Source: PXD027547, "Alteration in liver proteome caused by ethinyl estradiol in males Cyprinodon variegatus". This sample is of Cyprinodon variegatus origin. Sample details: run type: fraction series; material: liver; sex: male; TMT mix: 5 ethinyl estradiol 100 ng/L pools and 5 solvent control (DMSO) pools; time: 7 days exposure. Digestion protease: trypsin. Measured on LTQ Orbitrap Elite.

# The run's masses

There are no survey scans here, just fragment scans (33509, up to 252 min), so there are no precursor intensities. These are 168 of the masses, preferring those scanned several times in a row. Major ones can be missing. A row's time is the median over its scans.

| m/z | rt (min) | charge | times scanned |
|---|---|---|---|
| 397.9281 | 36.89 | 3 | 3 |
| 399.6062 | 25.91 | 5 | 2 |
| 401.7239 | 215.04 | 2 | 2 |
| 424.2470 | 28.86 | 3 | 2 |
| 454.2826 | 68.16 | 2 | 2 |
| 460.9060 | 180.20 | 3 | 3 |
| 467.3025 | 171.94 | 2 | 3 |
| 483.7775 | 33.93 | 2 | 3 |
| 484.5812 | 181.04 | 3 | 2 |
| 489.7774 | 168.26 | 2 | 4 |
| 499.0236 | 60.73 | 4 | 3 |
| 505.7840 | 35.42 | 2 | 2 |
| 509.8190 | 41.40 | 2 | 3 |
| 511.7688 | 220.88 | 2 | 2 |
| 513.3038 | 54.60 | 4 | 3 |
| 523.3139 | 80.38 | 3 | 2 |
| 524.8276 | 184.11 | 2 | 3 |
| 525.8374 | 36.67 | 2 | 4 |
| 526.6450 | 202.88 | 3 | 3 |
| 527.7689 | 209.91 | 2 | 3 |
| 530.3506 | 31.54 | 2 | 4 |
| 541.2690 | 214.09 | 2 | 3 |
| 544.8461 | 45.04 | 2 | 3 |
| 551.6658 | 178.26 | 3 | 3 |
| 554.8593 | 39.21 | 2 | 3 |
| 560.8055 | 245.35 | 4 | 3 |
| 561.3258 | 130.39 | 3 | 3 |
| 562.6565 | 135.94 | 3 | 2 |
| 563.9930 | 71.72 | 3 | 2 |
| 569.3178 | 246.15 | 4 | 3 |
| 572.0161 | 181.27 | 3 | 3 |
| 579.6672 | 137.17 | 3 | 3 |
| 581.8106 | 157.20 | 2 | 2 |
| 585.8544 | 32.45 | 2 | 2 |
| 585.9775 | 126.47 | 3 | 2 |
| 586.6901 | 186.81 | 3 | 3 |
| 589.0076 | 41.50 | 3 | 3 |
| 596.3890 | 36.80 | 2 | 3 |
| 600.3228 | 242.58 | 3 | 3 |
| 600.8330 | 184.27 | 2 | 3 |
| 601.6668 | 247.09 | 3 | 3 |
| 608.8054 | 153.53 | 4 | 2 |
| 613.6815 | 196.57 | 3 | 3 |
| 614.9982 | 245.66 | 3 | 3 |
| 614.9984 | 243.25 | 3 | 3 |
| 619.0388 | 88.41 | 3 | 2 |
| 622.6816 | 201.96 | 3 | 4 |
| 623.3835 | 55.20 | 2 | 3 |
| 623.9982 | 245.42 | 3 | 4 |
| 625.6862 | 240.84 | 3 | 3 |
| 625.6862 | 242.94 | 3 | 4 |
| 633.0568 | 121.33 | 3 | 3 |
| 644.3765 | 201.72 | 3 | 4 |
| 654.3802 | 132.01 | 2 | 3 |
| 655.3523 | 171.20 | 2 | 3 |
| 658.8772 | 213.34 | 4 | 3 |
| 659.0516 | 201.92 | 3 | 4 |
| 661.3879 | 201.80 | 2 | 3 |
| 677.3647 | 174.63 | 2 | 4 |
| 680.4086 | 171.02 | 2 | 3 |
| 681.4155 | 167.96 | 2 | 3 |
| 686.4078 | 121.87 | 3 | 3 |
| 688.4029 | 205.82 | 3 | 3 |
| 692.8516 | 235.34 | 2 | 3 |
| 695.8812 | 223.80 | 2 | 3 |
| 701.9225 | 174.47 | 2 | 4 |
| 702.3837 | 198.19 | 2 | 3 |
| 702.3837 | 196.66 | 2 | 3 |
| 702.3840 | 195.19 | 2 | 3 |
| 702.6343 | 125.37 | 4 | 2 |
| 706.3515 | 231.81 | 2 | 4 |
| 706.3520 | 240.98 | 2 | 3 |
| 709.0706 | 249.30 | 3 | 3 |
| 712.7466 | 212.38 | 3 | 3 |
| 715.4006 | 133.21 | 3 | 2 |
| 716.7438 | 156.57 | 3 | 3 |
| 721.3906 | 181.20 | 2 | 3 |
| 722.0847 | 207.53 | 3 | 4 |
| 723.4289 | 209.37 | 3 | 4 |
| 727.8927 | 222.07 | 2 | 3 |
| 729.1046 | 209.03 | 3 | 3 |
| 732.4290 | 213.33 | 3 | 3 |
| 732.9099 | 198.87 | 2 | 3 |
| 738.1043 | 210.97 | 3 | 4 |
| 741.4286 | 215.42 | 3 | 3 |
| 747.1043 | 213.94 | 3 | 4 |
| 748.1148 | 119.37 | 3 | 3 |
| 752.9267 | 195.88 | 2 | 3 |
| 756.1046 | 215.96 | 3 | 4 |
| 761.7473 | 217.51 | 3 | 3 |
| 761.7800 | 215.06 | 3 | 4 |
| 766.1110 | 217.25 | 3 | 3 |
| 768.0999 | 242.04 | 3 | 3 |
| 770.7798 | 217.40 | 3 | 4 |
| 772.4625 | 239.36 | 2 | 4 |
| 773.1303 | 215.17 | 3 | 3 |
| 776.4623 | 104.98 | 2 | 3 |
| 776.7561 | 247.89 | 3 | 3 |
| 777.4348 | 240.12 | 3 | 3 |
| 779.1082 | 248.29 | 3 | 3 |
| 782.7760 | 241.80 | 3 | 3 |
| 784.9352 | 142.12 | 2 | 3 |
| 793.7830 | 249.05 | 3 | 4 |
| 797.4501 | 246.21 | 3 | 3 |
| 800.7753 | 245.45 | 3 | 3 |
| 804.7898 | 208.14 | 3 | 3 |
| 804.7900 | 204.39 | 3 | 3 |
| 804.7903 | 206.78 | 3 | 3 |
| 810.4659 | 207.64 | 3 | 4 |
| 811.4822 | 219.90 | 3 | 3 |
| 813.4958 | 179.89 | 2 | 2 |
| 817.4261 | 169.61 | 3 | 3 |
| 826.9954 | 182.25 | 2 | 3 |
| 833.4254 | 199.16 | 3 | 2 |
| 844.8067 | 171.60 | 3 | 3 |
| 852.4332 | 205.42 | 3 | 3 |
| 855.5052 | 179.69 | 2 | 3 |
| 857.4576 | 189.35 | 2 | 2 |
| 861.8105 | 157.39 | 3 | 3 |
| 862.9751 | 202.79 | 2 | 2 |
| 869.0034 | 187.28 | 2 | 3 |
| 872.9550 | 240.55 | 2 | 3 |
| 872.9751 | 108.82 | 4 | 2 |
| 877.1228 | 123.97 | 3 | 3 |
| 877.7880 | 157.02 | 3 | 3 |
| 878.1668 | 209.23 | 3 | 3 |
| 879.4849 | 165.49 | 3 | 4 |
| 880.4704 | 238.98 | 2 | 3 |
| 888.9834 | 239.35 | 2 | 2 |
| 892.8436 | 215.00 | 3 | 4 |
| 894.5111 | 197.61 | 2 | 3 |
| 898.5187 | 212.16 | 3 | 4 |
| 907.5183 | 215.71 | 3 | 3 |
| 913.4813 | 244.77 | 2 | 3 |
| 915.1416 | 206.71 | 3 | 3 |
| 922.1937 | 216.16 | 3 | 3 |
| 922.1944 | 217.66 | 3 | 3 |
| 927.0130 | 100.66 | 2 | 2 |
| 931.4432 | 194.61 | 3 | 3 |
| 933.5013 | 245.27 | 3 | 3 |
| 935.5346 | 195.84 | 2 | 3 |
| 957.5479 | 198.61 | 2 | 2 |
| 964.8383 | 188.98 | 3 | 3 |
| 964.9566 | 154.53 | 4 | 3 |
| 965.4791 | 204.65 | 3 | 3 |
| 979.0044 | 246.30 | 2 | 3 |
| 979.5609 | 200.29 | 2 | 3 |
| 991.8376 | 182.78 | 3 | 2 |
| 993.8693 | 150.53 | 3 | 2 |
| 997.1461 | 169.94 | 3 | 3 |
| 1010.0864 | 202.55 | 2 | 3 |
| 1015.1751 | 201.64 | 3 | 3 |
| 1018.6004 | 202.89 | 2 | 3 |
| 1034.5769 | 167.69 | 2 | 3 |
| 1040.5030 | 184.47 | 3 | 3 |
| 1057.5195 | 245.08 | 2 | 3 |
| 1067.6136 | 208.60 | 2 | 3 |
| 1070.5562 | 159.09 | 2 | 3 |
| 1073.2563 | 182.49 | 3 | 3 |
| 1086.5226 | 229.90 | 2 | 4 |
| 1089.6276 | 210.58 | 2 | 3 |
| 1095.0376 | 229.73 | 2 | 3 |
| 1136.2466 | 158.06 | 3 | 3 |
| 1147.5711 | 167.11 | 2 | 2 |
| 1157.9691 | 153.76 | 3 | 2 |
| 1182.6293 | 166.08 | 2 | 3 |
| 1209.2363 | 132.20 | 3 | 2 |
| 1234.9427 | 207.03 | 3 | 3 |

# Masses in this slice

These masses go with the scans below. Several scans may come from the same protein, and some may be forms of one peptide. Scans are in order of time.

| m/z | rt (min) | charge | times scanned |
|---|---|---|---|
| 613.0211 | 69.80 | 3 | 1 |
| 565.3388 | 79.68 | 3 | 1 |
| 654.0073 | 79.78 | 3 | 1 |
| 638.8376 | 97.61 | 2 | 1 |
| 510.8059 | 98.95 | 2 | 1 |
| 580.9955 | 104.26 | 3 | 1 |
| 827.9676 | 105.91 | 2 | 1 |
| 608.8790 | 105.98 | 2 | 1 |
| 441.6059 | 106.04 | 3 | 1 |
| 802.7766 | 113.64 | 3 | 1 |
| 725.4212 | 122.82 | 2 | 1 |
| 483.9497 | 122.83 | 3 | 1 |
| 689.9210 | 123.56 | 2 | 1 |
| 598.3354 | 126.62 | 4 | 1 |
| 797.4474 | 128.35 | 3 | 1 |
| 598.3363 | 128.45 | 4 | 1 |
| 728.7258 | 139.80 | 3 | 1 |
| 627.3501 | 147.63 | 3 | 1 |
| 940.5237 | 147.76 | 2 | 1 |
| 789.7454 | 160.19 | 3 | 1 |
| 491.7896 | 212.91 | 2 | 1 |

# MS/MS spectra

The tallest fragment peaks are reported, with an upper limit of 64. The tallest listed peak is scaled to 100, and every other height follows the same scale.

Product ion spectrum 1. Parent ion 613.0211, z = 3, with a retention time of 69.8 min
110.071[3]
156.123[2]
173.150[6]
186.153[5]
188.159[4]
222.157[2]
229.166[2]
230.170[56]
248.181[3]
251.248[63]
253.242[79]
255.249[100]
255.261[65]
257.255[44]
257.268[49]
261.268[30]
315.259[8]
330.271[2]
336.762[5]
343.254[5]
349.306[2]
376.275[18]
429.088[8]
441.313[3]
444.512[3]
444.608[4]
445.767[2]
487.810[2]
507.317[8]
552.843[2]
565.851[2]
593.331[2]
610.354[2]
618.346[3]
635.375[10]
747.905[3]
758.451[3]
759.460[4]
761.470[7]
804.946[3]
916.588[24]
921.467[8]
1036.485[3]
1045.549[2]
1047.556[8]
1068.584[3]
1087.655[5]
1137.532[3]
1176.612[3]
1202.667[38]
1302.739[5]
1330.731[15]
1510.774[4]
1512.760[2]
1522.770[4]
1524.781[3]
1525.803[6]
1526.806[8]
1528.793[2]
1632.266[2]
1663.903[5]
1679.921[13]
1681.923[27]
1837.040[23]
Interpretation: [TMT6plex]-LK[TMT6plex]TDGNDQMK[TMT6plex]
Assignment confidence: 99%
Assigned peaks:
110.071[3] ?
156.123[2] ?
173.150[6] ?
186.153[5] ?
188.159[4] ?
222.157[2] ?
229.166[2] ?
230.170[56] whole tag
248.181[3] ?
251.248[63] ?
253.242[79] ?
255.249[100] ?
255.261[65] ?
257.255[44] ?
257.268[49] ?
261.268[30] ?
315.259[8] a1
330.271[2] ?
336.762[5] ?
343.254[5] b1
349.306[2] ?
376.275[18] y1
429.088[8] ?
441.313[3] ?
444.512[3] ?
444.608[4] ?
445.767[2] ?
487.810[2] ?
507.317[8] y2
552.843[2] ?
565.851[2] ?
593.331[2] b7-17^2
610.354[2] ?
618.346[3] y3-17
635.375[10] y3
747.905[3] y9^2
758.451[3] ?
759.460[4] ?
761.470[7] ?
804.946[3] ?
916.588[24] b4
921.467[8] y6
1036.485[3] y7
1045.549[2] ?
1047.556[8] ?
1068.584[3] ?
1087.655[5] b6
1137.532[3] y8
1176.612[3] ?
1202.667[38] b7
1302.739[5] a8
1330.731[15] b8
1510.774[4] ?
1512.760[2] ?
1522.770[4] ?
1524.781[3] ?
1525.803[6] ?
1526.806[8] ?
1528.793[2] ?
1632.266[2] ?
1663.903[5] ?
1679.921[13] ?
1681.923[27] ?
1837.040[23] precursor

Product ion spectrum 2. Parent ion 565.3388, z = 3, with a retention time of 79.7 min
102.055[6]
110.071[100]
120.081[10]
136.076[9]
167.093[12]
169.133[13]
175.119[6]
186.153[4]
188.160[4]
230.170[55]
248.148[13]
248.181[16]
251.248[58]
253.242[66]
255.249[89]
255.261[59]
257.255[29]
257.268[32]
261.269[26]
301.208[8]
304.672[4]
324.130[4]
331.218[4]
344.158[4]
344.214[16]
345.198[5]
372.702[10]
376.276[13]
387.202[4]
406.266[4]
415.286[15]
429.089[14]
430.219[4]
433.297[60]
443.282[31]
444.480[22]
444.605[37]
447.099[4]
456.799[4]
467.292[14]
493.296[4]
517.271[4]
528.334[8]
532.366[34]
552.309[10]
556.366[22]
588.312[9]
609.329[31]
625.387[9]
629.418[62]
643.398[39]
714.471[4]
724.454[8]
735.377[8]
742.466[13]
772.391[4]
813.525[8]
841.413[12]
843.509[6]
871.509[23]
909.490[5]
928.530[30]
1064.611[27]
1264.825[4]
Interpretation: [TMT6plex]-NVISVEGHPVGK[TMT6plex]
Assignment confidence: 99%
Assigned peaks:
102.055[6] imm(E)
110.071[100] imm(H)
120.081[10] ?
136.076[9] ?
167.093[12] ?
169.133[13] ?
175.119[6] ?
186.153[4] ?
188.160[4] ?
230.170[55] whole tag
248.148[13] ?
248.181[16] ?
251.248[58] ?
253.242[66] ?
255.249[89] ?
255.261[59] ?
257.255[29] ?
257.268[32] ?
261.269[26] ?
301.208[8] ?
304.672[4] ?
324.130[4] int EGH
331.218[4] ?
344.158[4] ?
344.214[16] b1
345.198[5] ?
372.702[10] ?
376.276[13] y1
387.202[4] ?
406.266[4] ?
415.286[15] a2
429.089[14] ?
430.219[4] ?
433.297[60] y2
443.282[31] b2
444.480[22] ?
444.605[37] ?
447.099[4] ?
456.799[4] ?
467.292[14] ?
493.296[4] ?
517.271[4] ?
528.334[8] ?
532.366[34] y3
552.309[10] ?
556.366[22] b3
588.312[9] ?
609.329[31] ?
625.387[9] b4-18
629.418[62] y4
643.398[39] b4
714.471[4] a5
724.454[8] b5-18
735.377[8] ?
742.466[13] b5
772.391[4] ?
813.525[8] ?
841.413[12] ?
843.509[6] a6
871.509[23] b6
909.490[5] ?
928.530[30] b7
1064.611[27] ?
1264.825[4] ?

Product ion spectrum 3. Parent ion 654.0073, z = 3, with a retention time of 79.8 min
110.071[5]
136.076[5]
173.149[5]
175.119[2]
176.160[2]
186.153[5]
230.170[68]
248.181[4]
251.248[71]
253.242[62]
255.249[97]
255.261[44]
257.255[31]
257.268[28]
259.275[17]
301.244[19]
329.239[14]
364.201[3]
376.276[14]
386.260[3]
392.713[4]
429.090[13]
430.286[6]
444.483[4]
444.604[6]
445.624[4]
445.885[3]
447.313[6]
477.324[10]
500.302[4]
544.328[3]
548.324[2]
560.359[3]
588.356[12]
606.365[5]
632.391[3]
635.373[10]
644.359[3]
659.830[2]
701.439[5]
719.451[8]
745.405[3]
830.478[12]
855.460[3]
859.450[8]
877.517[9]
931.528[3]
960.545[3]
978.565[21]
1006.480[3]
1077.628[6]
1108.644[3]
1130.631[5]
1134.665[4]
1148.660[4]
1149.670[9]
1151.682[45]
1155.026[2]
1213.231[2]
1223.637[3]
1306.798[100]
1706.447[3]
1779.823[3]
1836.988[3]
Interpretation: [TMT6plex]-AAQSGTGGM[Oxidation]VGYGMAK[TMT6plex]
Assignment confidence: 90%
Assigned peaks:
110.071[5] ?
136.076[5] imm(Y)
173.149[5] ?
175.119[2] ?
176.160[2] ?
186.153[5] ?
230.170[68] whole tag
248.181[4] ?
251.248[71] ?
253.242[62] ?
255.249[97] ?
255.261[44] ?
257.255[31] ?
257.268[28] ?
259.275[17] ?
301.244[19] ?
329.239[14] ?
364.201[3] ?
376.276[14] y1
386.260[3] ?
392.713[4] ?
429.090[13] ?
430.286[6] y2-17
444.483[4] ?
444.604[6] ?
445.624[4] ?
445.885[3] ?
447.313[6] y2
477.324[10] ?
500.302[4] b3
544.328[3] ?
548.324[2] ?
560.359[3] ?
588.356[12] ?
606.365[5] ?
632.391[3] ?
635.373[10] y4
644.359[3] b5
659.830[2] ?
701.439[5] ?
719.451[8] ?
745.405[3] b6
830.478[12] ?
855.460[3] y6
859.450[8] b8
877.517[9] ?
931.528[3] ?
960.545[3] ?
978.565[21] ?
1006.480[3] b9
1077.628[6] ?
1108.644[3] ?
1130.631[5] ?
1134.665[4] ?
1148.660[4] ?
1149.670[9] ?
1151.682[45] ?
1155.026[2] ?
1213.231[2] ?
1223.637[3] ?
1306.798[100] ?
1706.447[3] ?
1779.823[3] ?
1836.988[3] ?
Probably mixed in: [TMT6plex]-VTGTLETK[TMT6plex], 2+, precursor 653.90. Ions: 477.324 -> y2; 588.356 -> b4; 606.365 -> y3; 701.439 -> b5; 719.451 -> y4; 830.478 -> b6; 877.517 -> y6; 931.528 -> b7; 978.565 -> y7

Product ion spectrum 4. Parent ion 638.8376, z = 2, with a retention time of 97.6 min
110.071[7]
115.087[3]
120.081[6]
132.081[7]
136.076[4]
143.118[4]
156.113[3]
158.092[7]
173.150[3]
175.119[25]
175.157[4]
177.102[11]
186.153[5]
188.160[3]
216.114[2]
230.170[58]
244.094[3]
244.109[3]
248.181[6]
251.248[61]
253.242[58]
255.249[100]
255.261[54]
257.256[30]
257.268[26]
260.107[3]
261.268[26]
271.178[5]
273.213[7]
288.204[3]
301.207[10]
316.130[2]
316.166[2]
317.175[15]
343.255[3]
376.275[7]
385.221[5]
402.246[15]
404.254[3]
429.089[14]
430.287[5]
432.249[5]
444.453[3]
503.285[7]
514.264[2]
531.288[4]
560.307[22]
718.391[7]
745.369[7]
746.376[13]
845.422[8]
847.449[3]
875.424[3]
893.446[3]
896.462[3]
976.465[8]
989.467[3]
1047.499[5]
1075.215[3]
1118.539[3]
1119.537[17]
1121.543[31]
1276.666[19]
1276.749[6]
Interpretation: [TMT6plex]-AMAGWEGGIR
Assignment confidence: 99%
Assigned peaks:
110.071[7] ?
115.087[3] ?
120.081[6] ?
132.081[7] ?
136.076[4] ?
143.118[4] ?
156.113[3] ?
158.092[7] y1-17
173.150[3] ?
175.119[25] y1
175.157[4] ?
177.102[11] ?
186.153[5] ?
188.160[3] ?
216.114[2] ?
230.170[58] whole tag
244.094[3] ?
244.109[3] ?
248.181[6] ?
251.248[61] ?
253.242[58] ?
255.249[100] ?
255.261[54] ?
257.256[30] ?
257.268[26] ?
260.107[3] ?
261.268[26] ?
271.178[5] y2-17
273.213[7] a1
288.204[3] y2
301.207[10] b1
316.130[2] ?
316.166[2] ?
317.175[15] ?
343.255[3] ?
376.275[7] ?
385.221[5] y4-17
402.246[15] y4
404.254[3] a2
429.089[14] ?
430.287[5] ?
432.249[5] b2
444.453[3] ?
503.285[7] b3
514.264[2] y5-17
531.288[4] y5
560.307[22] b4
718.391[7] a5
745.369[7] ?
746.376[13] b5
845.422[8] y8
847.449[3] ?
875.424[3] b6
893.446[3] ?
896.462[3] ?
976.465[8] y9
989.467[3] b8
1047.499[5] ?
1075.215[3] ?
1118.539[3] ?
1119.537[17] ?
1121.543[31] ?
1276.666[19] precursor
1276.749[6] ?

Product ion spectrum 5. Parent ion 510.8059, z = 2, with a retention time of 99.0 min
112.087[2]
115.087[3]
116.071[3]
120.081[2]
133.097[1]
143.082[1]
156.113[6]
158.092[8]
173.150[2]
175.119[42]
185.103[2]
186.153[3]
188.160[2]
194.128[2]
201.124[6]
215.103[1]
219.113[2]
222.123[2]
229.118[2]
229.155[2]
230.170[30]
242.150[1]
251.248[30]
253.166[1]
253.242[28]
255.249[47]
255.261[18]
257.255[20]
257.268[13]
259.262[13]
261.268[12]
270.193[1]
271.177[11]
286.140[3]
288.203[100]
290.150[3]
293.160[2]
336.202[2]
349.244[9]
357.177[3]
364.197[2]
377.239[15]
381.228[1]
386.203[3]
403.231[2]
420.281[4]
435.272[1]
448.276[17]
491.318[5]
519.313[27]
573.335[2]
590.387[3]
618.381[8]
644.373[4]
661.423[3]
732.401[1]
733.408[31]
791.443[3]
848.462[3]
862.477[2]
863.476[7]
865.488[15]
Interpretation: [TMT6plex]-FAAVDIR
Assignment confidence: 99%
Assigned peaks:
112.087[2] imm(R-17)
115.087[3] int AA-28
116.071[3] ?
120.081[2] imm(F)
133.097[1] ?
143.082[1] int AA
156.113[6] ?
158.092[8] y1-17
173.150[2] ?
175.119[42] y1
185.103[2] ?
186.153[3] ?
188.160[2] ?
194.128[2] ?
201.124[6] int DI-28
215.103[1] int VD
219.113[2] ?
222.123[2] ?
229.118[2] int DI
229.155[2] ?
230.170[30] whole tag
242.150[1] int AAV
251.248[30] ?
253.166[1] ?
253.242[28] ?
255.249[47] ?
255.261[18] ?
257.255[20] ?
257.268[13] ?
259.262[13] ?
261.268[12] ?
270.193[1] y2-18
271.177[11] y2-17
286.140[3] int AVD
288.203[100] y2
290.150[3] ?
293.160[2] ?
336.202[2] ?
349.244[9] a1
357.177[3] int AAVD
364.197[2] ?
377.239[15] b1
381.228[1] ?
386.203[3] y3-17
403.231[2] y3
420.281[4] a2
435.272[1] ?
448.276[17] b2
491.318[5] a3
519.313[27] b3
573.335[2] y5
590.387[3] a4
618.381[8] b4
644.373[4] y6
661.423[3] ?
732.401[1] ?
733.408[31] b5
791.443[3] ?
848.462[3] ?
862.477[2] ?
863.476[7] ?
865.488[15] ?

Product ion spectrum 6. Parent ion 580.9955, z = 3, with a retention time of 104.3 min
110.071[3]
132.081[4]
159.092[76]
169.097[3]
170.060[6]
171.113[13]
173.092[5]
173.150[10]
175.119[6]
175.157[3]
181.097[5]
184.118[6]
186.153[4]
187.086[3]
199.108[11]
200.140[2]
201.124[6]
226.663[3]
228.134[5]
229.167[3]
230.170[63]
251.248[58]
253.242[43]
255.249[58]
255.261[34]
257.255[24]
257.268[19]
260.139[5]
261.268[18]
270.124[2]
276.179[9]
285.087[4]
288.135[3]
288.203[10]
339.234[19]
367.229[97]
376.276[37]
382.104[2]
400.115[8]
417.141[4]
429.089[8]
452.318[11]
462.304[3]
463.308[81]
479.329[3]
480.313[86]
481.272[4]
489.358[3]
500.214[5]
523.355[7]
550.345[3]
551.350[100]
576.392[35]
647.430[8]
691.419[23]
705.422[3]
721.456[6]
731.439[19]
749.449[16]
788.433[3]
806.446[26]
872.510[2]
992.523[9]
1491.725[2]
Interpretation: [TMT6plex]-HLAPTWDDLSK[TMT6plex]
Assignment confidence: 99%
Assigned peaks:
110.071[3] imm(H)
132.081[4] ?
159.092[76] imm(W)
169.097[3] int AP
170.060[6] ?
171.113[13] int PT-28
173.092[5] ?
173.150[10] ?
175.119[6] ?
175.157[3] ?
181.097[5] int PT-18
184.118[6] b1^2
186.153[4] ?
187.086[3] ?
199.108[11] int PT
200.140[2] ?
201.124[6] int LS
226.663[3] ?
228.134[5] ?
229.167[3] ?
230.170[63] whole tag
251.248[58] ?
253.242[43] ?
255.249[58] ?
255.261[34] ?
257.255[24] ?
257.268[19] ?
260.139[5] int TW-28
261.268[18] ?
270.124[2] int TW-18
276.179[9] b3^2
285.087[4] ?
288.135[3] int TW
288.203[10] ?
339.234[19] a1
367.229[97] b1
376.276[37] y1
382.104[2] ?
400.115[8] ?
417.141[4] int WDD
429.089[8] ?
452.318[11] a2
462.304[3] b2-18
463.308[81] y2
479.329[3] ?
480.313[86] b2
481.272[4] ?
489.358[3] ?
500.214[5] int PTWD
523.355[7] a3
550.345[3] ?
551.350[100] b3
576.392[35] y3
647.430[8] ?
691.419[23] y4
705.422[3] ?
721.456[6] a5
731.439[19] b5-18
749.449[16] b5
788.433[3] y5-18
806.446[26] y5
872.510[2] ?
992.523[9] y6
1491.725[2] ?

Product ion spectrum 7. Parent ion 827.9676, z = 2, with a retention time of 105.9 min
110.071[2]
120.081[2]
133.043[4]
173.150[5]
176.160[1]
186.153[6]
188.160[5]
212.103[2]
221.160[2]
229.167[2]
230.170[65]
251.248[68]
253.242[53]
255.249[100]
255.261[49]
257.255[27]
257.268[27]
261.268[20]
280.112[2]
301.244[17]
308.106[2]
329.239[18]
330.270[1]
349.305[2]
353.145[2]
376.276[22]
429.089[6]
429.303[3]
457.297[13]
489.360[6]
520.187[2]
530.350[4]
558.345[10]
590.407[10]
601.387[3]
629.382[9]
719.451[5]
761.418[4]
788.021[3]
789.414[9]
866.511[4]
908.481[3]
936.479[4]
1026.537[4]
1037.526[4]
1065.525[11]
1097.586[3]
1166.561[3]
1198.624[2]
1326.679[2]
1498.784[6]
Interpretation: [TMT6plex]-VQTAC[Carbamidomethyl]FETIK[TMT6plex]
Assignment confidence: 99%
Assigned peaks:
110.071[2] ?
120.081[2] imm(F)
133.043[4] imm(C(cam))
173.150[5] ?
176.160[1] ?
186.153[6] ?
188.160[5] ?
212.103[2] ?
221.160[2] ?
229.167[2] ?
230.170[65] whole tag
251.248[68] ?
253.242[53] ?
255.249[100] ?
255.261[49] ?
257.255[27] ?
257.268[27] ?
261.268[20] ?
280.112[2] ?
301.244[17] a1
308.106[2] ?
329.239[18] b1
330.270[1] ?
349.305[2] ?
353.145[2] ?
376.276[22] y1
429.089[6] ?
429.303[3] a2
457.297[13] b2
489.360[6] y2
520.187[2] ?
530.350[4] a3
558.345[10] b3
590.407[10] y3
601.387[3] a4
629.382[9] b4
719.451[5] y4
761.418[4] a5
788.021[3] ?
789.414[9] b5
866.511[4] y5
908.481[3] a6
936.479[4] b6
1026.537[4] ?
1037.526[4] a7
1065.525[11] b7
1097.586[3] y7
1166.561[3] b8
1198.624[2] y8
1326.679[2] y9
1498.784[6] ?

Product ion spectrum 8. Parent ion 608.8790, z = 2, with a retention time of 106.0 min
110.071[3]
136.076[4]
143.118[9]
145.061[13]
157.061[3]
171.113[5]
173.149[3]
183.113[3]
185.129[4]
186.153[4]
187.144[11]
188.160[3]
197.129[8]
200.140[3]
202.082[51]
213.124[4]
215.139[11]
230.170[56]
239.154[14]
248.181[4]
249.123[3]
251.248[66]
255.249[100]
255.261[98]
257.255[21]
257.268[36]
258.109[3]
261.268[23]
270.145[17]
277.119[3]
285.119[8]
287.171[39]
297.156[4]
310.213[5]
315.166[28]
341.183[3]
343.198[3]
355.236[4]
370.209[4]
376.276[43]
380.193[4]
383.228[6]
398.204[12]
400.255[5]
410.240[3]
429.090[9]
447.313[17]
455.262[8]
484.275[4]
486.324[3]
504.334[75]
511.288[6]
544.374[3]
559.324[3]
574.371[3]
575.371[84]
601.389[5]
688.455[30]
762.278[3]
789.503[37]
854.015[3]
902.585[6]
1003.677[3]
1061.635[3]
Interpretation: SGGLLTLAGAK[TMT6plex]
Assignment confidence: 99%
Assigned peaks:
110.071[3] ?
136.076[4] ?
143.118[9] ?
145.061[13] b2
157.061[3] ?
171.113[5] ?
173.149[3] ?
183.113[3] ?
185.129[4] ?
186.153[4] ?
187.144[11] ?
188.160[3] ?
197.129[8] ?
200.140[3] ?
202.082[51] b3
213.124[4] ?
215.139[11] ?
230.170[56] whole tag
239.154[14] ?
248.181[4] ?
249.123[3] ?
251.248[66] ?
255.249[100] ?
255.261[98] ?
257.255[21] ?
257.268[36] ?
258.109[3] ?
261.268[23] ?
270.145[17] ?
277.119[3] ?
285.119[8] ?
287.171[39] a4
297.156[4] b4-18
310.213[5] ?
315.166[28] b4
341.183[3] ?
343.198[3] int TLAG
355.236[4] ?
370.209[4] ?
376.276[43] y1
380.193[4] ?
383.228[6] ?
398.204[12] ?
400.255[5] ?
410.240[3] b5-18
429.090[9] ?
447.313[17] y2
455.262[8] ?
484.275[4] ?
486.324[3] y3-18
504.334[75] y3
511.288[6] b6-18
544.374[3] ?
559.324[3] ?
574.371[3] ?
575.371[84] y4
601.389[5] ?
688.455[30] y5
762.278[3] ?
789.503[37] y6
854.015[3] ?
902.585[6] y7
1003.677[3] ?
1061.635[3] ?

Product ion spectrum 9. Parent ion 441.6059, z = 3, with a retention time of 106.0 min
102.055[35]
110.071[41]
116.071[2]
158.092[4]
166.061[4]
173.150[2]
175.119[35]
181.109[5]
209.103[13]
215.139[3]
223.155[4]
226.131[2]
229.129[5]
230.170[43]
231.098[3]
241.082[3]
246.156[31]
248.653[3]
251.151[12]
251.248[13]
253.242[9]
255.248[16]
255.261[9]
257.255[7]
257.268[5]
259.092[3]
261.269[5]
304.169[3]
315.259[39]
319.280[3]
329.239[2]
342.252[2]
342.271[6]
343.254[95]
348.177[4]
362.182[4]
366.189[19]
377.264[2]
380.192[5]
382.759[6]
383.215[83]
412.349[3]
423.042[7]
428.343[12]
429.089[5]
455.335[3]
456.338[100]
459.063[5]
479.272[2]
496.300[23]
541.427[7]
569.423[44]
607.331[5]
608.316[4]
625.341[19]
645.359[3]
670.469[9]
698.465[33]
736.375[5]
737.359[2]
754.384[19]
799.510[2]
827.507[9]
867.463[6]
Interpretation: [TMT6plex]-ILLEELHAR
Assignment confidence: 90%
Close rivals: [TMT6plex]-IILEELHAR, probability 5%
Mass alone cannot separate the I and L versions.
Assigned peaks for the leading candidate:
102.055[35] imm(E)
110.071[41] imm(H)
116.071[2] ?
158.092[4] y1-17
166.061[4] ?
173.150[2] ?
175.119[35] y1
181.109[5] int HA-28
209.103[13] int HA
215.139[3] ?
223.155[4] int LH-28
226.131[2] ?
229.129[5] y2-17
230.170[43] whole tag
231.098[3] int EE-28
241.082[3] int EE-18
246.156[31] y2
248.653[3] y4^2
251.151[12] int LH
251.248[13] ?
253.242[9] ?
255.248[16] ?
255.261[9] ?
257.255[7] ?
257.268[5] ?
259.092[3] int EE
261.269[5] ?
304.169[3] y5-18^2
315.259[39] a1
319.280[3] ?
329.239[2] ?
342.252[2] ?
342.271[6] ?
343.254[95] b1
348.177[4] ?
362.182[4] int ELH-18
366.189[19] y3-17
377.264[2] ?
380.192[5] int ELH
382.759[6] ?
383.215[83] y3
412.349[3] ?
423.042[7] ?
428.343[12] a2
429.089[5] ?
455.335[3] ?
456.338[100] b2
459.063[5] ?
479.272[2] y4-17
496.300[23] y4
541.427[7] a3
569.423[44] b3
607.331[5] y5-18
608.316[4] y5-17
625.341[19] y5
645.359[3] ?
670.469[9] a4
698.465[33] b4
736.375[5] y6-18
737.359[2] y6-17
754.384[19] y6
799.510[2] a5
827.507[9] b5
867.463[6] y7

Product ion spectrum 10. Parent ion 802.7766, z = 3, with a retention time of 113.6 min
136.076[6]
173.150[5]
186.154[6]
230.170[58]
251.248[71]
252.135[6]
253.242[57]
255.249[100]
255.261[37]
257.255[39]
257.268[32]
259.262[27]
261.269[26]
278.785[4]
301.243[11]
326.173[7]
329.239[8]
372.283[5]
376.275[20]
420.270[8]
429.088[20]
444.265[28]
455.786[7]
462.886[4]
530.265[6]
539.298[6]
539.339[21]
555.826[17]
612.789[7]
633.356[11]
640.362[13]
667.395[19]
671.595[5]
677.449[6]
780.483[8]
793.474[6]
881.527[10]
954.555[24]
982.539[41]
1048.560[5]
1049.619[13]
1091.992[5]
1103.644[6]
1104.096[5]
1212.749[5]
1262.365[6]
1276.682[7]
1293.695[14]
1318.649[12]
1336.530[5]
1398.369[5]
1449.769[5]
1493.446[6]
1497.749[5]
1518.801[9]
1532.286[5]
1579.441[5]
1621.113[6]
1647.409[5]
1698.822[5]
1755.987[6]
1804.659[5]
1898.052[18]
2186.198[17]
Interpretation: [TMT6plex]-VN[Deamidated]GRPLDM[Oxidation]VEPATLQYK[TMT6plex]
Assignment confidence: 70%
Assigned peaks:
136.076[6] imm(Y)
173.150[5] ?
186.154[6] ?
230.170[58] whole tag
251.248[71] ?
252.135[6] ?
253.242[57] ?
255.249[100] ?
255.261[37] ?
257.255[39] ?
257.268[32] ?
259.262[27] ?
261.269[26] ?
278.785[4] ?
301.243[11] a1
326.173[7] int PLD
329.239[8] b1
372.283[5] ?
376.275[20] y1
420.270[8] ?
429.088[20] ?
444.265[28] b2
455.786[7] ?
462.886[4] ?
530.265[6] ?
539.298[6] ?
539.339[21] y2
555.826[17] ?
612.789[7] ?
633.356[11] ?
640.362[13] b4-17
667.395[19] y3
671.595[5] ?
677.449[6] ?
780.483[8] y4
793.474[6] ?
881.527[10] y5
954.555[24] ?
982.539[41] ?
1048.560[5] ?
1049.619[13] y7
1091.992[5] ?
1103.644[6] ?
1104.096[5] ?
1212.749[5] ?
1262.365[6] ?
1276.682[7] ?
1293.695[14] b10-64
1318.649[12] ?
1336.530[5] ?
1398.369[5] ?
1449.769[5] ?
1493.446[6] ?
1497.749[5] ?
1518.801[9] ?
1532.286[5] ?
1579.441[5] ?
1621.113[6] ?
1647.409[5] ?
1698.822[5] ?
1755.987[6] ?
1804.659[5] ?
1898.052[18] ?
2186.198[17] ?

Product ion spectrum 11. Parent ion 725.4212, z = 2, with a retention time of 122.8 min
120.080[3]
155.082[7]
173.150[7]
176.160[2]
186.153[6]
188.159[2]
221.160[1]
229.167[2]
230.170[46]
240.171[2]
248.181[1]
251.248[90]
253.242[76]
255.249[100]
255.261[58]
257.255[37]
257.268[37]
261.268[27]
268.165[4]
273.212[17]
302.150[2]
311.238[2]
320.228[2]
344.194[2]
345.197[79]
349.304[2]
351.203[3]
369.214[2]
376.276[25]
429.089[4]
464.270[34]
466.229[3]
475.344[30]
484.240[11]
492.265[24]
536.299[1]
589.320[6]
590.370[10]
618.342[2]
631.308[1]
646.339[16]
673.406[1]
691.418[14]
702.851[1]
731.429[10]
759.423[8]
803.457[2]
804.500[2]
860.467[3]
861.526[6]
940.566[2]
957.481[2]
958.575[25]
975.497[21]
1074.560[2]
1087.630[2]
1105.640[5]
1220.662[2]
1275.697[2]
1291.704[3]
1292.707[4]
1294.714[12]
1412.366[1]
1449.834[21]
Interpretation: [TMT6plex]-DFPGLTDVK[TMT6plex]
Assignment confidence: 99%
Assigned peaks:
120.080[3] imm(F)
155.082[7] ?
173.150[7] ?
176.160[2] ?
186.153[6] ?
188.159[2] ?
221.160[1] ?
229.167[2] ?
230.170[46] whole tag
240.171[2] ?
248.181[1] ?
251.248[90] ?
253.242[76] ?
255.249[100] ?
255.261[58] ?
257.255[37] ?
257.268[37] ?
261.268[27] ?
268.165[4] int PGL
273.212[17] ?
302.150[2] int FPG
311.238[2] ?
320.228[2] ?
344.194[2] ?
345.197[79] b1
349.304[2] ?
351.203[3] ?
369.214[2] int PGLT
376.276[25] y1
429.089[4] ?
464.270[34] a2
466.229[3] ?
475.344[30] y2
484.240[11] int PGLTD
492.265[24] b2
536.299[1] ?
589.320[6] b3
590.370[10] y3
618.342[2] a4
631.308[1] ?
646.339[16] b4
673.406[1] y4-18
691.418[14] y4
702.851[1] ?
731.429[10] a5
759.423[8] b5
803.457[2] ?
804.500[2] y5
860.467[3] b6
861.526[6] y6
940.566[2] y7-18
957.481[2] b7-18
958.575[25] y7
975.497[21] b7
1074.560[2] b8
1087.630[2] y8-18
1105.640[5] y8
1220.662[2] ?
1275.697[2] ?
1291.704[3] ?
1292.707[4] ?
1294.714[12] ?
1412.366[1] ?
1449.834[21] precursor

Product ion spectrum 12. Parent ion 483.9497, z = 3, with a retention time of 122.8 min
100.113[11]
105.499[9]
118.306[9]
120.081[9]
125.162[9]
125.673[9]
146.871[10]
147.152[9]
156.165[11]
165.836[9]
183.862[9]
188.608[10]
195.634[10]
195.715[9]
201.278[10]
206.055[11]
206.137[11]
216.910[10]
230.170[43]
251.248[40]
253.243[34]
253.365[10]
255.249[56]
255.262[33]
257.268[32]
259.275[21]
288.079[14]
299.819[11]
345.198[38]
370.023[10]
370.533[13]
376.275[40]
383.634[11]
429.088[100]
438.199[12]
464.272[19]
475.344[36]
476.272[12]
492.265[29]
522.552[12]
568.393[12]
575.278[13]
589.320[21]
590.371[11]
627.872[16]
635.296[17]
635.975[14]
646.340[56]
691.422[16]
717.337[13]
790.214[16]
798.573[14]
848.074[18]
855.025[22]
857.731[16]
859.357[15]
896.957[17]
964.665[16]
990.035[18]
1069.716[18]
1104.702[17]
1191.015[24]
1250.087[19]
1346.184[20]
The same neutral mass as scan 11, in a different charge state and at about the same time. Shared peaks include scan 11's b1, b2, b3, b4, y1, y2, y3 and y4.
Interpretation: [TMT6plex]-DFPGLTDVK[TMT6plex]
Assignment confidence: 99%
Assigned peaks:
100.113[11] ?
105.499[9] ?
118.306[9] ?
120.081[9] imm(F)
125.162[9] ?
125.673[9] ?
146.871[10] ?
147.152[9] ?
156.165[11] ?
165.836[9] ?
183.862[9] ?
188.608[10] ?
195.634[10] ?
195.715[9] ?
201.278[10] ?
206.055[11] ?
206.137[11] ?
216.910[10] ?
230.170[43] whole tag
251.248[40] ?
253.243[34] ?
253.365[10] ?
255.249[56] ?
255.262[33] ?
257.268[32] ?
259.275[21] ?
288.079[14] ?
299.819[11] ?
345.198[38] b1
370.023[10] ?
370.533[13] ?
376.275[40] y1
383.634[11] ?
429.088[100] ?
438.199[12] ?
464.272[19] a2
475.344[36] y2
476.272[12] ?
492.265[29] b2
522.552[12] ?
568.393[12] ?
575.278[13] ?
589.320[21] b3
590.371[11] y3
627.872[16] ?
635.296[17] ?
635.975[14] ?
646.340[56] b4
691.422[16] y4
717.337[13] ?
790.214[16] ?
798.573[14] ?
848.074[18] ?
855.025[22] ?
857.731[16] ?
859.357[15] ?
896.957[17] ?
964.665[16] ?
990.035[18] ?
1069.716[18] ?
1104.702[17] ?
1191.015[24] ?
1250.087[19] ?
1346.184[20] ?

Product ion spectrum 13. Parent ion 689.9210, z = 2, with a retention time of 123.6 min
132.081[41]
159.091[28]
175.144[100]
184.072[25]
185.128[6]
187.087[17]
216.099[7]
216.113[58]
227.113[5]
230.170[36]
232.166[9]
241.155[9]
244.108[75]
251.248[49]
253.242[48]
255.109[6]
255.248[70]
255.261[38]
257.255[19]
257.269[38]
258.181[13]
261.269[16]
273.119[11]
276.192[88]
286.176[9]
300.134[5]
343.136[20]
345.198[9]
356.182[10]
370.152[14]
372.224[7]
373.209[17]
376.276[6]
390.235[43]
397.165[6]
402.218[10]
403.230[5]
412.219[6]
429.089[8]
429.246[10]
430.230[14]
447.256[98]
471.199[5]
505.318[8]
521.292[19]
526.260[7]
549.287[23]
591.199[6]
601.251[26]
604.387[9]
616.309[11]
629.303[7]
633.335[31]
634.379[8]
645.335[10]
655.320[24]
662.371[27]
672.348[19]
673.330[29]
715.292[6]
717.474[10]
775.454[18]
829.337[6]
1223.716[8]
Interpretation: [TMT6plex]-DGFIIVEK[TMT6plex]
Assignment confidence: 90%
Assigned peaks:
132.081[41] ?
159.091[28] ?
175.144[100] ?
184.072[25] ?
185.128[6] ?
187.087[17] ?
216.099[7] ?
216.113[58] ?
227.113[5] ?
230.170[36] whole tag
232.166[9] ?
241.155[9] ?
244.108[75] ?
251.248[49] ?
253.242[48] ?
255.109[6] ?
255.248[70] ?
255.261[38] ?
257.255[19] ?
257.269[38] ?
258.181[13] ?
261.269[16] ?
273.119[11] ?
276.192[88] ?
286.176[9] ?
300.134[5] ?
343.136[20] ?
345.198[9] b1
356.182[10] ?
370.152[14] ?
372.224[7] ?
373.209[17] ?
376.276[6] y1
390.235[43] ?
397.165[6] ?
402.218[10] b2
403.230[5] ?
412.219[6] ?
429.089[8] ?
429.246[10] ?
430.230[14] ?
447.256[98] ?
471.199[5] ?
505.318[8] y2
521.292[19] a3
526.260[7] ?
549.287[23] b3
591.199[6] ?
601.251[26] ?
604.387[9] y3
616.309[11] ?
629.303[7] ?
633.335[31] ?
634.379[8] a4
645.335[10] ?
655.320[24] ?
662.371[27] b4
672.348[19] ?
673.330[29] ?
715.292[6] ?
717.474[10] y4
775.454[18] b5
829.337[6] ?
1223.716[8] ?

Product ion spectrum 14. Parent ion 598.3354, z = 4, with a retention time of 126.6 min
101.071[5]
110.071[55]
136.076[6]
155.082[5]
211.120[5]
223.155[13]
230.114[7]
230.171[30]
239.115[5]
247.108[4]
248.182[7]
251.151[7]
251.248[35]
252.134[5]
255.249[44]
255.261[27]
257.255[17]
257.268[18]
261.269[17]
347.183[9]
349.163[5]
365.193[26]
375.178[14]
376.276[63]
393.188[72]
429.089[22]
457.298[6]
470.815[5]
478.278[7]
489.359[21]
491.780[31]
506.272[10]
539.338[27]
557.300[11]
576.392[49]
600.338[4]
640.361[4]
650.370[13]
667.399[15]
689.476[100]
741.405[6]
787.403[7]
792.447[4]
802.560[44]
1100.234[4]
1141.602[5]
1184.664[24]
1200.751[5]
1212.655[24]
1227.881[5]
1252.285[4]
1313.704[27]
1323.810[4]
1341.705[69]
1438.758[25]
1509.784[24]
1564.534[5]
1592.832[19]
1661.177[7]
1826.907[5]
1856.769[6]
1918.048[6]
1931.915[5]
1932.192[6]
Interpretation: [TMT6plex]-VN[Deamidated]GRPLDMVEPATLQYK[TMT6plex]
Assignment confidence: 95%
Assigned peaks:
101.071[5] imm(Q)
110.071[55] ?
136.076[6] imm(Y)
155.082[5] ?
211.120[5] ?
223.155[13] ?
230.114[7] ?
230.171[30] whole tag
239.115[5] ?
247.108[4] ?
248.182[7] ?
251.151[7] ?
251.248[35] ?
252.134[5] ?
255.249[44] ?
255.261[27] ?
257.255[17] ?
257.268[18] ?
261.269[17] ?
347.183[9] ?
349.163[5] ?
365.193[26] ?
375.178[14] ?
376.276[63] y1
393.188[72] ?
429.089[22] ?
457.298[6] ?
470.815[5] ?
478.278[7] ?
489.359[21] ?
491.780[31] b7^2
506.272[10] ?
539.338[27] y2
557.300[11] b8^2
576.392[49] ?
600.338[4] ?
640.361[4] b4-17
650.370[13] y3-17
667.399[15] y3
689.476[100] ?
741.405[6] ?
787.403[7] ?
792.447[4] ?
802.560[44] ?
1100.234[4] ?
1141.602[5] ?
1184.664[24] a9
1200.751[5] ?
1212.655[24] b9
1227.881[5] ?
1252.285[4] ?
1313.704[27] a10
1323.810[4] ?
1341.705[69] b10
1438.758[25] b11
1509.784[24] b12
1564.534[5] ?
1592.832[19] b13-18
1661.177[7] ?
1826.907[5] ?
1856.769[6] ?
1918.048[6] ?
1931.915[5] ?
1932.192[6] ?

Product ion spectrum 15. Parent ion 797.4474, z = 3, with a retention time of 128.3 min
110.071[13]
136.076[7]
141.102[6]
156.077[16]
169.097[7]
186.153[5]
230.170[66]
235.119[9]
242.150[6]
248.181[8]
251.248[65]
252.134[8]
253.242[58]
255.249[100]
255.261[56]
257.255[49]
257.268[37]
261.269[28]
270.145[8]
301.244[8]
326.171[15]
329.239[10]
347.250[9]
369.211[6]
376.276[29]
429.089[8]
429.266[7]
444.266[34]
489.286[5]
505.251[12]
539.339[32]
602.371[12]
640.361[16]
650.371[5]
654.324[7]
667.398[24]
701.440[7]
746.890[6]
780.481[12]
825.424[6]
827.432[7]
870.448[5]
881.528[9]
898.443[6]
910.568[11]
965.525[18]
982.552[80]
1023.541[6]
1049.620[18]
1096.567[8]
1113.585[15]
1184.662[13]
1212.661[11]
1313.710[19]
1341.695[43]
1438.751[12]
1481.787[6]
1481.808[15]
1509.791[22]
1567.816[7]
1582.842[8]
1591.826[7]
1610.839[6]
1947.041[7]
The same neutral mass as scan 14, at another charge, but 2 min later. The peaks in common include that scan's b9, b10, b11, b12, y1, y2 and y3.
Interpretation: [TMT6plex]-VN[Deamidated]GRPLDMVEPATLQYK[TMT6plex]
Assignment confidence: 99%
Assigned peaks:
110.071[13] ?
136.076[7] imm(Y)
141.102[6] ?
156.077[16] ?
169.097[7] ?
186.153[5] ?
230.170[66] whole tag
235.119[9] ?
242.150[6] ?
248.181[8] ?
251.248[65] ?
252.134[8] int PAT-18
253.242[58] ?
255.249[100] ?
255.261[56] ?
257.255[49] ?
257.268[37] ?
261.269[28] ?
270.145[8] int PAT
301.244[8] a1
326.171[15] int PLD
329.239[10] b1
347.250[9] ?
369.211[6] b5-17^2
376.276[29] y1
429.089[8] ?
429.266[7] ?
444.266[34] b2
489.286[5] ?
505.251[12] ?
539.339[32] y2
602.371[12] ?
640.361[16] b4-17
650.371[5] y3-17
654.324[7] ?
667.398[24] y3
701.440[7] ?
746.890[6] b12-17^2
780.481[12] y4
825.424[6] ?
827.432[7] ?
870.448[5] ?
881.528[9] y5
898.443[6] ?
910.568[11] ?
965.525[18] b7-17
982.552[80] b7
1023.541[6] ?
1049.620[18] y7
1096.567[8] b8-17
1113.585[15] b8
1184.662[13] a9
1212.661[11] b9
1313.710[19] a10
1341.695[43] b10
1438.751[12] b11
1481.787[6] a12
1481.808[15] ?
1509.791[22] b12
1567.816[7] ?
1582.842[8] a13
1591.826[7] ?
1610.839[6] b13
1947.041[7] y15

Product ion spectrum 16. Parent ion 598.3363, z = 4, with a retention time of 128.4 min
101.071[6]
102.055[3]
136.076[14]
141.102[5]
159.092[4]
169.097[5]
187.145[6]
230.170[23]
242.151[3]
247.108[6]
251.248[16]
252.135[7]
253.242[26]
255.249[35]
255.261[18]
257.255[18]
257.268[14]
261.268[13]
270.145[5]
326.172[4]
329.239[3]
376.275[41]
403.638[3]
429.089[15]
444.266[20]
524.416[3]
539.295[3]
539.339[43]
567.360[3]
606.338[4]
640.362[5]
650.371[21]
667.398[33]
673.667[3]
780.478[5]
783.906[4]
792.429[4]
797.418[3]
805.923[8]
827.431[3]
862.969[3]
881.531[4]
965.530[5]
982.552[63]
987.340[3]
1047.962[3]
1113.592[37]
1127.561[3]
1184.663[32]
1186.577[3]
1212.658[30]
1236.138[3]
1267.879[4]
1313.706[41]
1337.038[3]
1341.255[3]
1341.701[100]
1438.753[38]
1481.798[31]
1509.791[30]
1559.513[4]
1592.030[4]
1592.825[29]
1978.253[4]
The same precursor as scan 14, but 2 min later. Recurring here: that scan's b9, b10, b11, b12, y1, y2 and y3.
Interpretation: [TMT6plex]-VN[Deamidated]GRPLDMVEPATLQYK[TMT6plex]
Assignment confidence: 99%
Assigned peaks:
101.071[6] imm(Q)
102.055[3] imm(E)
136.076[14] imm(Y)
141.102[5] int PA-28
159.092[4] ?
169.097[5] int PA
187.145[6] ?
230.170[23] whole tag
242.151[3] int LQ
247.108[6] ?
251.248[16] ?
252.135[7] int PAT-18
253.242[26] ?
255.249[35] ?
255.261[18] ?
257.255[18] ?
257.268[14] ?
261.268[13] ?
270.145[5] int PAT
326.172[4] int PLD
329.239[3] b1
376.275[41] y1
403.638[3] ?
429.089[15] ?
444.266[20] b2
524.416[3] ?
539.295[3] ?
539.339[43] y2
567.360[3] ?
606.338[4] ?
640.362[5] b4-17
650.371[21] y3-17
667.398[33] y3
673.667[3] ?
780.478[5] y4
783.906[4] ?
792.429[4] ?
797.418[3] b13-17^2
805.923[8] b13^2
827.431[3] ?
862.969[3] ?
881.531[4] y5
965.530[5] b7-17
982.552[63] b7
987.340[3] ?
1047.962[3] ?
1113.592[37] b8
1127.561[3] ?
1184.663[32] a9
1186.577[3] ?
1212.658[30] b9
1236.138[3] ?
1267.879[4] ?
1313.706[41] a10
1337.038[3] ?
1341.255[3] ?
1341.701[100] b10
1438.753[38] b11
1481.798[31] a12
1509.791[30] b12
1559.513[4] ?
1592.030[4] ?
1592.825[29] b13-18
1978.253[4] ?

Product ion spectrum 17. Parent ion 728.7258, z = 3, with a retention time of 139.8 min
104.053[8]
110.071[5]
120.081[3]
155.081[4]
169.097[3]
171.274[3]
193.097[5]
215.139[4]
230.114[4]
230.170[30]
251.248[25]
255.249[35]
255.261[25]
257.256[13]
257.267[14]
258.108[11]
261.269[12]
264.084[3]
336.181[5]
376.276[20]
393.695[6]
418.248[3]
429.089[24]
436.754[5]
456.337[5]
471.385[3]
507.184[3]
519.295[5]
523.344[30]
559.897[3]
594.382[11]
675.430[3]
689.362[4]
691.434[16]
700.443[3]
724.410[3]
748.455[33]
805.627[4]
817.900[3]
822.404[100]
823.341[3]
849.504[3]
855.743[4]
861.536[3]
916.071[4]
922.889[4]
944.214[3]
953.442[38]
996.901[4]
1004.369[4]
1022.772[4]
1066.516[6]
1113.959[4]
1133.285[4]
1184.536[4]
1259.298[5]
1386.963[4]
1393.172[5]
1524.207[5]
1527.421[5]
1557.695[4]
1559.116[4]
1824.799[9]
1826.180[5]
Interpretation: [TMT6plex]-STTTSDMIQEIGPAFK[TMT6plex]
Assignment confidence: 99%
Assigned peaks:
104.053[8] imm(M)
110.071[5] ?
120.081[3] imm(F)
155.081[4] int GP
169.097[3] int PA
171.274[3] ?
193.097[5] ?
215.139[4] ?
230.114[4] int QE-28
230.170[30] whole tag
251.248[25] ?
255.249[35] ?
255.261[25] ?
257.256[13] ?
257.267[14] ?
258.108[11] int QE
261.269[12] ?
264.084[3] ?
336.181[5] ?
376.276[20] y1
393.695[6] ?
418.248[3] b2
429.089[24] ?
436.754[5] ?
456.337[5] ?
471.385[3] ?
507.184[3] ?
519.295[5] b3
523.344[30] y2
559.897[3] ?
594.382[11] y3
675.430[3] ?
689.362[4] b5-18
691.434[16] y4
700.443[3] ?
724.410[3] ?
748.455[33] y5
805.627[4] ?
817.900[3] ?
822.404[100] b6
823.341[3] ?
849.504[3] ?
855.743[4] ?
861.536[3] y6
916.071[4] ?
922.889[4] ?
944.214[3] ?
953.442[38] b7
996.901[4] ?
1004.369[4] ?
1022.772[4] ?
1066.516[6] b8
1113.959[4] ?
1133.285[4] ?
1184.536[4] ?
1259.298[5] ?
1386.963[4] ?
1393.172[5] ?
1524.207[5] ?
1527.421[5] ?
1557.695[4] ?
1559.116[4] ?
1824.799[9] ?
1826.180[5] ?

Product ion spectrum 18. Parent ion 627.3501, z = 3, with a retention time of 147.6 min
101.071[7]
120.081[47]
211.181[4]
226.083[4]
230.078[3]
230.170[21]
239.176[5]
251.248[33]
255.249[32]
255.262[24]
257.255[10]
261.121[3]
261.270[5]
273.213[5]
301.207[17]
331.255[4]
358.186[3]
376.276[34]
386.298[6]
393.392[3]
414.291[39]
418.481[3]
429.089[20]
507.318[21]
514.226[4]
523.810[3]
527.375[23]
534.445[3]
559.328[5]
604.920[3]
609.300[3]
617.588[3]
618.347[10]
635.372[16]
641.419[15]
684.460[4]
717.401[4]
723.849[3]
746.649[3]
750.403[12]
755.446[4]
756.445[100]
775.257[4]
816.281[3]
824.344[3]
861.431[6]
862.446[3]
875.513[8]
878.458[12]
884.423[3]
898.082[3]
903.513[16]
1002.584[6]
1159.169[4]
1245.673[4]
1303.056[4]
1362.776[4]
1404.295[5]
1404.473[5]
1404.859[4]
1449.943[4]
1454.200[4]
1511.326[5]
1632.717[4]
Interpretation: [TMT6plex]-ALLNDFVQDQMK[TMT6plex]
Assignment confidence: 99%
Assigned peaks:
101.071[7] imm(Q)
120.081[47] imm(F)
211.181[4] ?
226.083[4] ?
230.078[3] int ND
230.170[21] whole tag
239.176[5] ?
251.248[33] ?
255.249[32] ?
255.262[24] ?
257.255[10] ?
261.121[3] ?
261.270[5] ?
273.213[5] a1
301.207[17] b1
331.255[4] ?
358.186[3] ?
376.276[34] y1
386.298[6] a2
393.392[3] ?
414.291[39] b2
418.481[3] ?
429.089[20] ?
507.318[21] y2
514.226[4] ?
523.810[3] ?
527.375[23] b3
534.445[3] ?
559.328[5] ?
604.920[3] ?
609.300[3] ?
617.588[3] ?
618.347[10] y3-17
635.372[16] y3
641.419[15] b4
684.460[4] ?
717.401[4] ?
723.849[3] ?
746.649[3] ?
750.403[12] y4
755.446[4] ?
756.445[100] b5
775.257[4] ?
816.281[3] ?
824.344[3] ?
861.431[6] y5-17
862.446[3] ?
875.513[8] a6
878.458[12] y5
884.423[3] ?
898.082[3] ?
903.513[16] b6
1002.584[6] b7
1159.169[4] ?
1245.673[4] b9
1303.056[4] ?
1362.776[4] ?
1404.295[5] ?
1404.473[5] ?
1404.859[4] ?
1449.943[4] ?
1454.200[4] ?
1511.326[5] ?
1632.717[4] ?

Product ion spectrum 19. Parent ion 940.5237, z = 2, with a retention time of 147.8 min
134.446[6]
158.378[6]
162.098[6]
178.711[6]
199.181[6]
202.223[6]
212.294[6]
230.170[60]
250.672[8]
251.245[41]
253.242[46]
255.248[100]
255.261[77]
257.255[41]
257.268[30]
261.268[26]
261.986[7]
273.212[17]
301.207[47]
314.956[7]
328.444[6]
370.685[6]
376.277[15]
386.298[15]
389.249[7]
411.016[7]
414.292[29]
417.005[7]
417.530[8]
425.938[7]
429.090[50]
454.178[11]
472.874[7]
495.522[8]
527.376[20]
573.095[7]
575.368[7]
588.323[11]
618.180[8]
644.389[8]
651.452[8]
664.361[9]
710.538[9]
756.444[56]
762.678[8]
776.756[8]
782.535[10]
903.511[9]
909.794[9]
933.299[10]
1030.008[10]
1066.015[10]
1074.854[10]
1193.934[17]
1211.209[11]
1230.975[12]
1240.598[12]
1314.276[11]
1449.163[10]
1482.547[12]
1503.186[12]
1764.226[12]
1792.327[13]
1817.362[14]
Same neutral mass as scan 18, at another charge and at about the same time. Recurring here: scan 18's b1, b2, b3, b5, b6 and y1.
Interpretation: [TMT6plex]-ALLNDFVQDQMK[TMT6plex]
Assignment confidence: 98%
Assigned peaks:
134.446[6] ?
158.378[6] ?
162.098[6] ?
178.711[6] ?
199.181[6] ?
202.223[6] ?
212.294[6] ?
230.170[60] whole tag
250.672[8] ?
251.245[41] ?
253.242[46] ?
255.248[100] ?
255.261[77] ?
257.255[41] ?
257.268[30] ?
261.268[26] ?
261.986[7] ?
273.212[17] a1
301.207[47] b1
314.956[7] ?
328.444[6] ?
370.685[6] ?
376.277[15] y1
386.298[15] a2
389.249[7] ?
411.016[7] ?
414.292[29] b2
417.005[7] ?
417.530[8] ?
425.938[7] ?
429.090[50] ?
454.178[11] ?
472.874[7] ?
495.522[8] ?
527.376[20] b3
573.095[7] ?
575.368[7] ?
588.323[11] ?
618.180[8] ?
644.389[8] ?
651.452[8] ?
664.361[9] ?
710.538[9] ?
756.444[56] b5
762.678[8] ?
776.756[8] ?
782.535[10] ?
903.511[9] b6
909.794[9] ?
933.299[10] ?
1030.008[10] ?
1066.015[10] ?
1074.854[10] ?
1193.934[17] ?
1211.209[11] ?
1230.975[12] ?
1240.598[12] ?
1314.276[11] ?
1449.163[10] ?
1482.547[12] ?
1503.186[12] ?
1764.226[12] ?
1792.327[13] ?
1817.362[14] ?

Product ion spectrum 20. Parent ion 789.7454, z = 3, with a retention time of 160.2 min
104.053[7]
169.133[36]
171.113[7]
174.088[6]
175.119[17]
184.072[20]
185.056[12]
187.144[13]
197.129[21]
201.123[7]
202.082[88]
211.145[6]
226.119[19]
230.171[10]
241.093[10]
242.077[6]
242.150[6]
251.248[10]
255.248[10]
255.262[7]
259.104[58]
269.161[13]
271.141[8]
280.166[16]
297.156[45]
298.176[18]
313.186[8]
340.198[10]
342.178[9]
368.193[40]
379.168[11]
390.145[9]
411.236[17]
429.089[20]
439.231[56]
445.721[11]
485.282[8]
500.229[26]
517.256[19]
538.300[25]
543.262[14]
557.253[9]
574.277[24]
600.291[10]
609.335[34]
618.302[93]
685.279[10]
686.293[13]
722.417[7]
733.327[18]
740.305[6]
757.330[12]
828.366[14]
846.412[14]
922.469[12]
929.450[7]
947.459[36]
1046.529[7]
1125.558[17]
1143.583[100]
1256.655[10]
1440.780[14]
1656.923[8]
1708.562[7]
Interpretation: NSGMPAGAAAVAILPVTLDTPMNR
Assignment confidence: 99%
Assigned peaks:
104.053[7] imm(M)
169.133[36] int PV-28
171.113[7] int AV
174.088[6] a2
175.119[17] y1
184.072[20] b2-18
185.056[12] b2-17
187.144[13] ?
197.129[21] int PV
201.123[7] int VT
202.082[88] b2
211.145[6] int LP
226.119[19] int PAG
230.171[10] ?
241.093[10] b3-18
242.077[6] b3-17
242.150[6] int AAV
251.248[10] ?
255.248[10] ?
255.262[7] ?
259.104[58] b3
269.161[13] ?
271.141[8] int AGAA
280.166[16] int PVT-18
297.156[45] int PAGA
298.176[18] int PVT
313.186[8] int AAAV
340.198[10] ?
342.178[9] ?
368.193[40] int PAGAA
379.168[11] ?
390.145[9] b4
411.236[17] ?
429.089[20] ?
439.231[56] int PAGAAA
445.721[11] ?
485.282[8] ?
500.229[26] y4-17
517.256[19] y4
538.300[25] ?
543.262[14] ?
557.253[9] ?
574.277[24] ?
600.291[10] y5-18
609.335[34] ?
618.302[93] y5
685.279[10] ?
686.293[13] b8
722.417[7] ?
733.327[18] y6
740.305[6] b9-17
757.330[12] b9
828.366[14] b10
846.412[14] y7
922.469[12] ?
929.450[7] y8-18
947.459[36] y8
1046.529[7] y9
1125.558[17] ?
1143.583[100] y10
1256.655[10] y11
1440.780[14] y13
1656.923[8] ?
1708.562[7] ?

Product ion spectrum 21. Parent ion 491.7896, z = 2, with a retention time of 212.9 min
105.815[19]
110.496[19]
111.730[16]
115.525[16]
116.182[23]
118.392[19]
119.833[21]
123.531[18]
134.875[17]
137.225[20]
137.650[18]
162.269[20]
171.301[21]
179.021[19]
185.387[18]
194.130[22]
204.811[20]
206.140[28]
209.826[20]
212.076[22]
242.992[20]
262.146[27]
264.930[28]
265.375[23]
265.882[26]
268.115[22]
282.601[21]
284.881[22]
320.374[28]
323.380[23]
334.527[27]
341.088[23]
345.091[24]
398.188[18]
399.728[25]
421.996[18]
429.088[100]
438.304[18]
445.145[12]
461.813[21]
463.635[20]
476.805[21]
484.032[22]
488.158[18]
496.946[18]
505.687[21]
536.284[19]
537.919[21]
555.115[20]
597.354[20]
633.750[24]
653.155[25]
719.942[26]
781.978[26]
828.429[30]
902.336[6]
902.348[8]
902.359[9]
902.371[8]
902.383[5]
Interpretation: unidentified

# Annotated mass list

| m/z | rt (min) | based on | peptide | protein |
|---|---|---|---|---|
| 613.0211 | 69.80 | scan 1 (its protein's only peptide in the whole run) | [TMT6plex]-LK[TMT6plex]TDGNDQMK[TMT6plex] | Small glutamine-rich tetratricopeptide repeat-containing protein alpha (A0A3Q2CMU7) (rests on one peptide) |
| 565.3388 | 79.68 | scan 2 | [TMT6plex]-NVISVEGHPVGK[TMT6plex] | Cofilin-2-like (A0A3Q2D7M3) |
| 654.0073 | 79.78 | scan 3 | [TMT6plex]-AAQSGTGGM[Oxidation]VGYGMAK[TMT6plex] | Dihydropteridine reductase (A0A3Q2DL96) |
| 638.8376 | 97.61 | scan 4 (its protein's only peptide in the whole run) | [TMT6plex]-AMAGWEGGIR | Arylsulfatase H (A0A3Q2DDH5) (rests on one peptide) |
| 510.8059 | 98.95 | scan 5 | [TMT6plex]-FAAVDIR | Small ribosomal subunit protein uS9 (A0A3Q2EBC2) |
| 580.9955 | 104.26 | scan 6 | [TMT6plex]-HLAPTWDDLSK[TMT6plex] | Thioredoxin domain-containing protein 5 (A0A3Q2FDT6) |
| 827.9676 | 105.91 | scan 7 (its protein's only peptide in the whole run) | [TMT6plex]-VQTAC[Carbamidomethyl]FETIK[TMT6plex] | IDH3A (rests on one peptide) |
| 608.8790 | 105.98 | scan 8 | SGGLLTLAGAK[TMT6plex] | Dihydropteridine reductase (A0A3Q2DL96) |
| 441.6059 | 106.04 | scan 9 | [TMT6plex]-ILLEELHAR | UDP-glucuronosyltransferase (A0A3Q2CS43) |
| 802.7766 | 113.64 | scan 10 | [TMT6plex]-VN[Deamidated]GRPLDM[Oxidation]VEPATLQYK[TMT6plex] (uncertain) | Small ribosomal subunit protein uS9 (A0A3Q2EBC2), if the peptide is right |
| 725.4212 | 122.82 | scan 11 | [TMT6plex]-DFPGLTDVK[TMT6plex] | Thioredoxin domain-containing protein 5 (A0A3Q2FDT6) |
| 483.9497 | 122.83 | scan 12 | [TMT6plex]-DFPGLTDVK[TMT6plex] | Thioredoxin domain-containing protein 5 (A0A3Q2FDT6) |
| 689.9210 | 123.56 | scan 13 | [TMT6plex]-DGFIIVEK[TMT6plex] | Cofilin-2-like (A0A3Q2D7M3) |
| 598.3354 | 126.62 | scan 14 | [TMT6plex]-VN[Deamidated]GRPLDMVEPATLQYK[TMT6plex] | Small ribosomal subunit protein uS9 (A0A3Q2EBC2) |
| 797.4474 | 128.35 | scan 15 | [TMT6plex]-VN[Deamidated]GRPLDMVEPATLQYK[TMT6plex] | Small ribosomal subunit protein uS9 (A0A3Q2EBC2) |
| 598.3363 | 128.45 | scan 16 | [TMT6plex]-VN[Deamidated]GRPLDMVEPATLQYK[TMT6plex] | Small ribosomal subunit protein uS9 (A0A3Q2EBC2) |
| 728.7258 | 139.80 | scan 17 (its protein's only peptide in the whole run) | [TMT6plex]-STTTSDMIQEIGPAFK[TMT6plex] | ATP-dependent (S)-NAD(P)H-hydrate dehydratase (A0A3Q2D6V7) (rests on one peptide) |
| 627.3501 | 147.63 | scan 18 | [TMT6plex]-ALLNDFVQDQMK[TMT6plex] | UDP-glucuronosyltransferase (A0A3Q2CS43) |
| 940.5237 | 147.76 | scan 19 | [TMT6plex]-ALLNDFVQDQMK[TMT6plex] | UDP-glucuronosyltransferase (A0A3Q2CS43) |
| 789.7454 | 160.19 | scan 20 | NSGMPAGAAAVAILPVTLDTPMNR | Dihydropteridine reductase (A0A3Q2DL96) |
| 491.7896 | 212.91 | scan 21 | not assigned | - |

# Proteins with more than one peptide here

- Scans 2 and 13: 2 peptides of Cofilin-2-like (A0A3Q2D7M3). These scans cover residues 40-47 and 150-161 of its 161 residues.
- Scans 3, 8 and 20: 3 peptides of Dihydropteridine reductase (A0A3Q2DL96). These scans cover residues 121-147 and 161-184 of its 236 residues.
- Scans 5, 14, 15 and 16: 2 peptides of Small ribosomal subunit protein uS9 (A0A3Q2EBC2). These scans cover residues 34-50 and 63-69 of its 146 residues. Scan 10 may belong here too.
- Scans 6, 11 and 12: 2 peptides of Thioredoxin domain-containing protein 5 (A0A3Q2FDT6). These scans cover residues 334-344 and 346-354 of its 411 residues.
- Scans 9, 18 and 19: 2 peptides of UDP-glucuronosyltransferase (A0A3Q2CS43). These scans cover residues 47-55 and 90-101 of its 533 residues.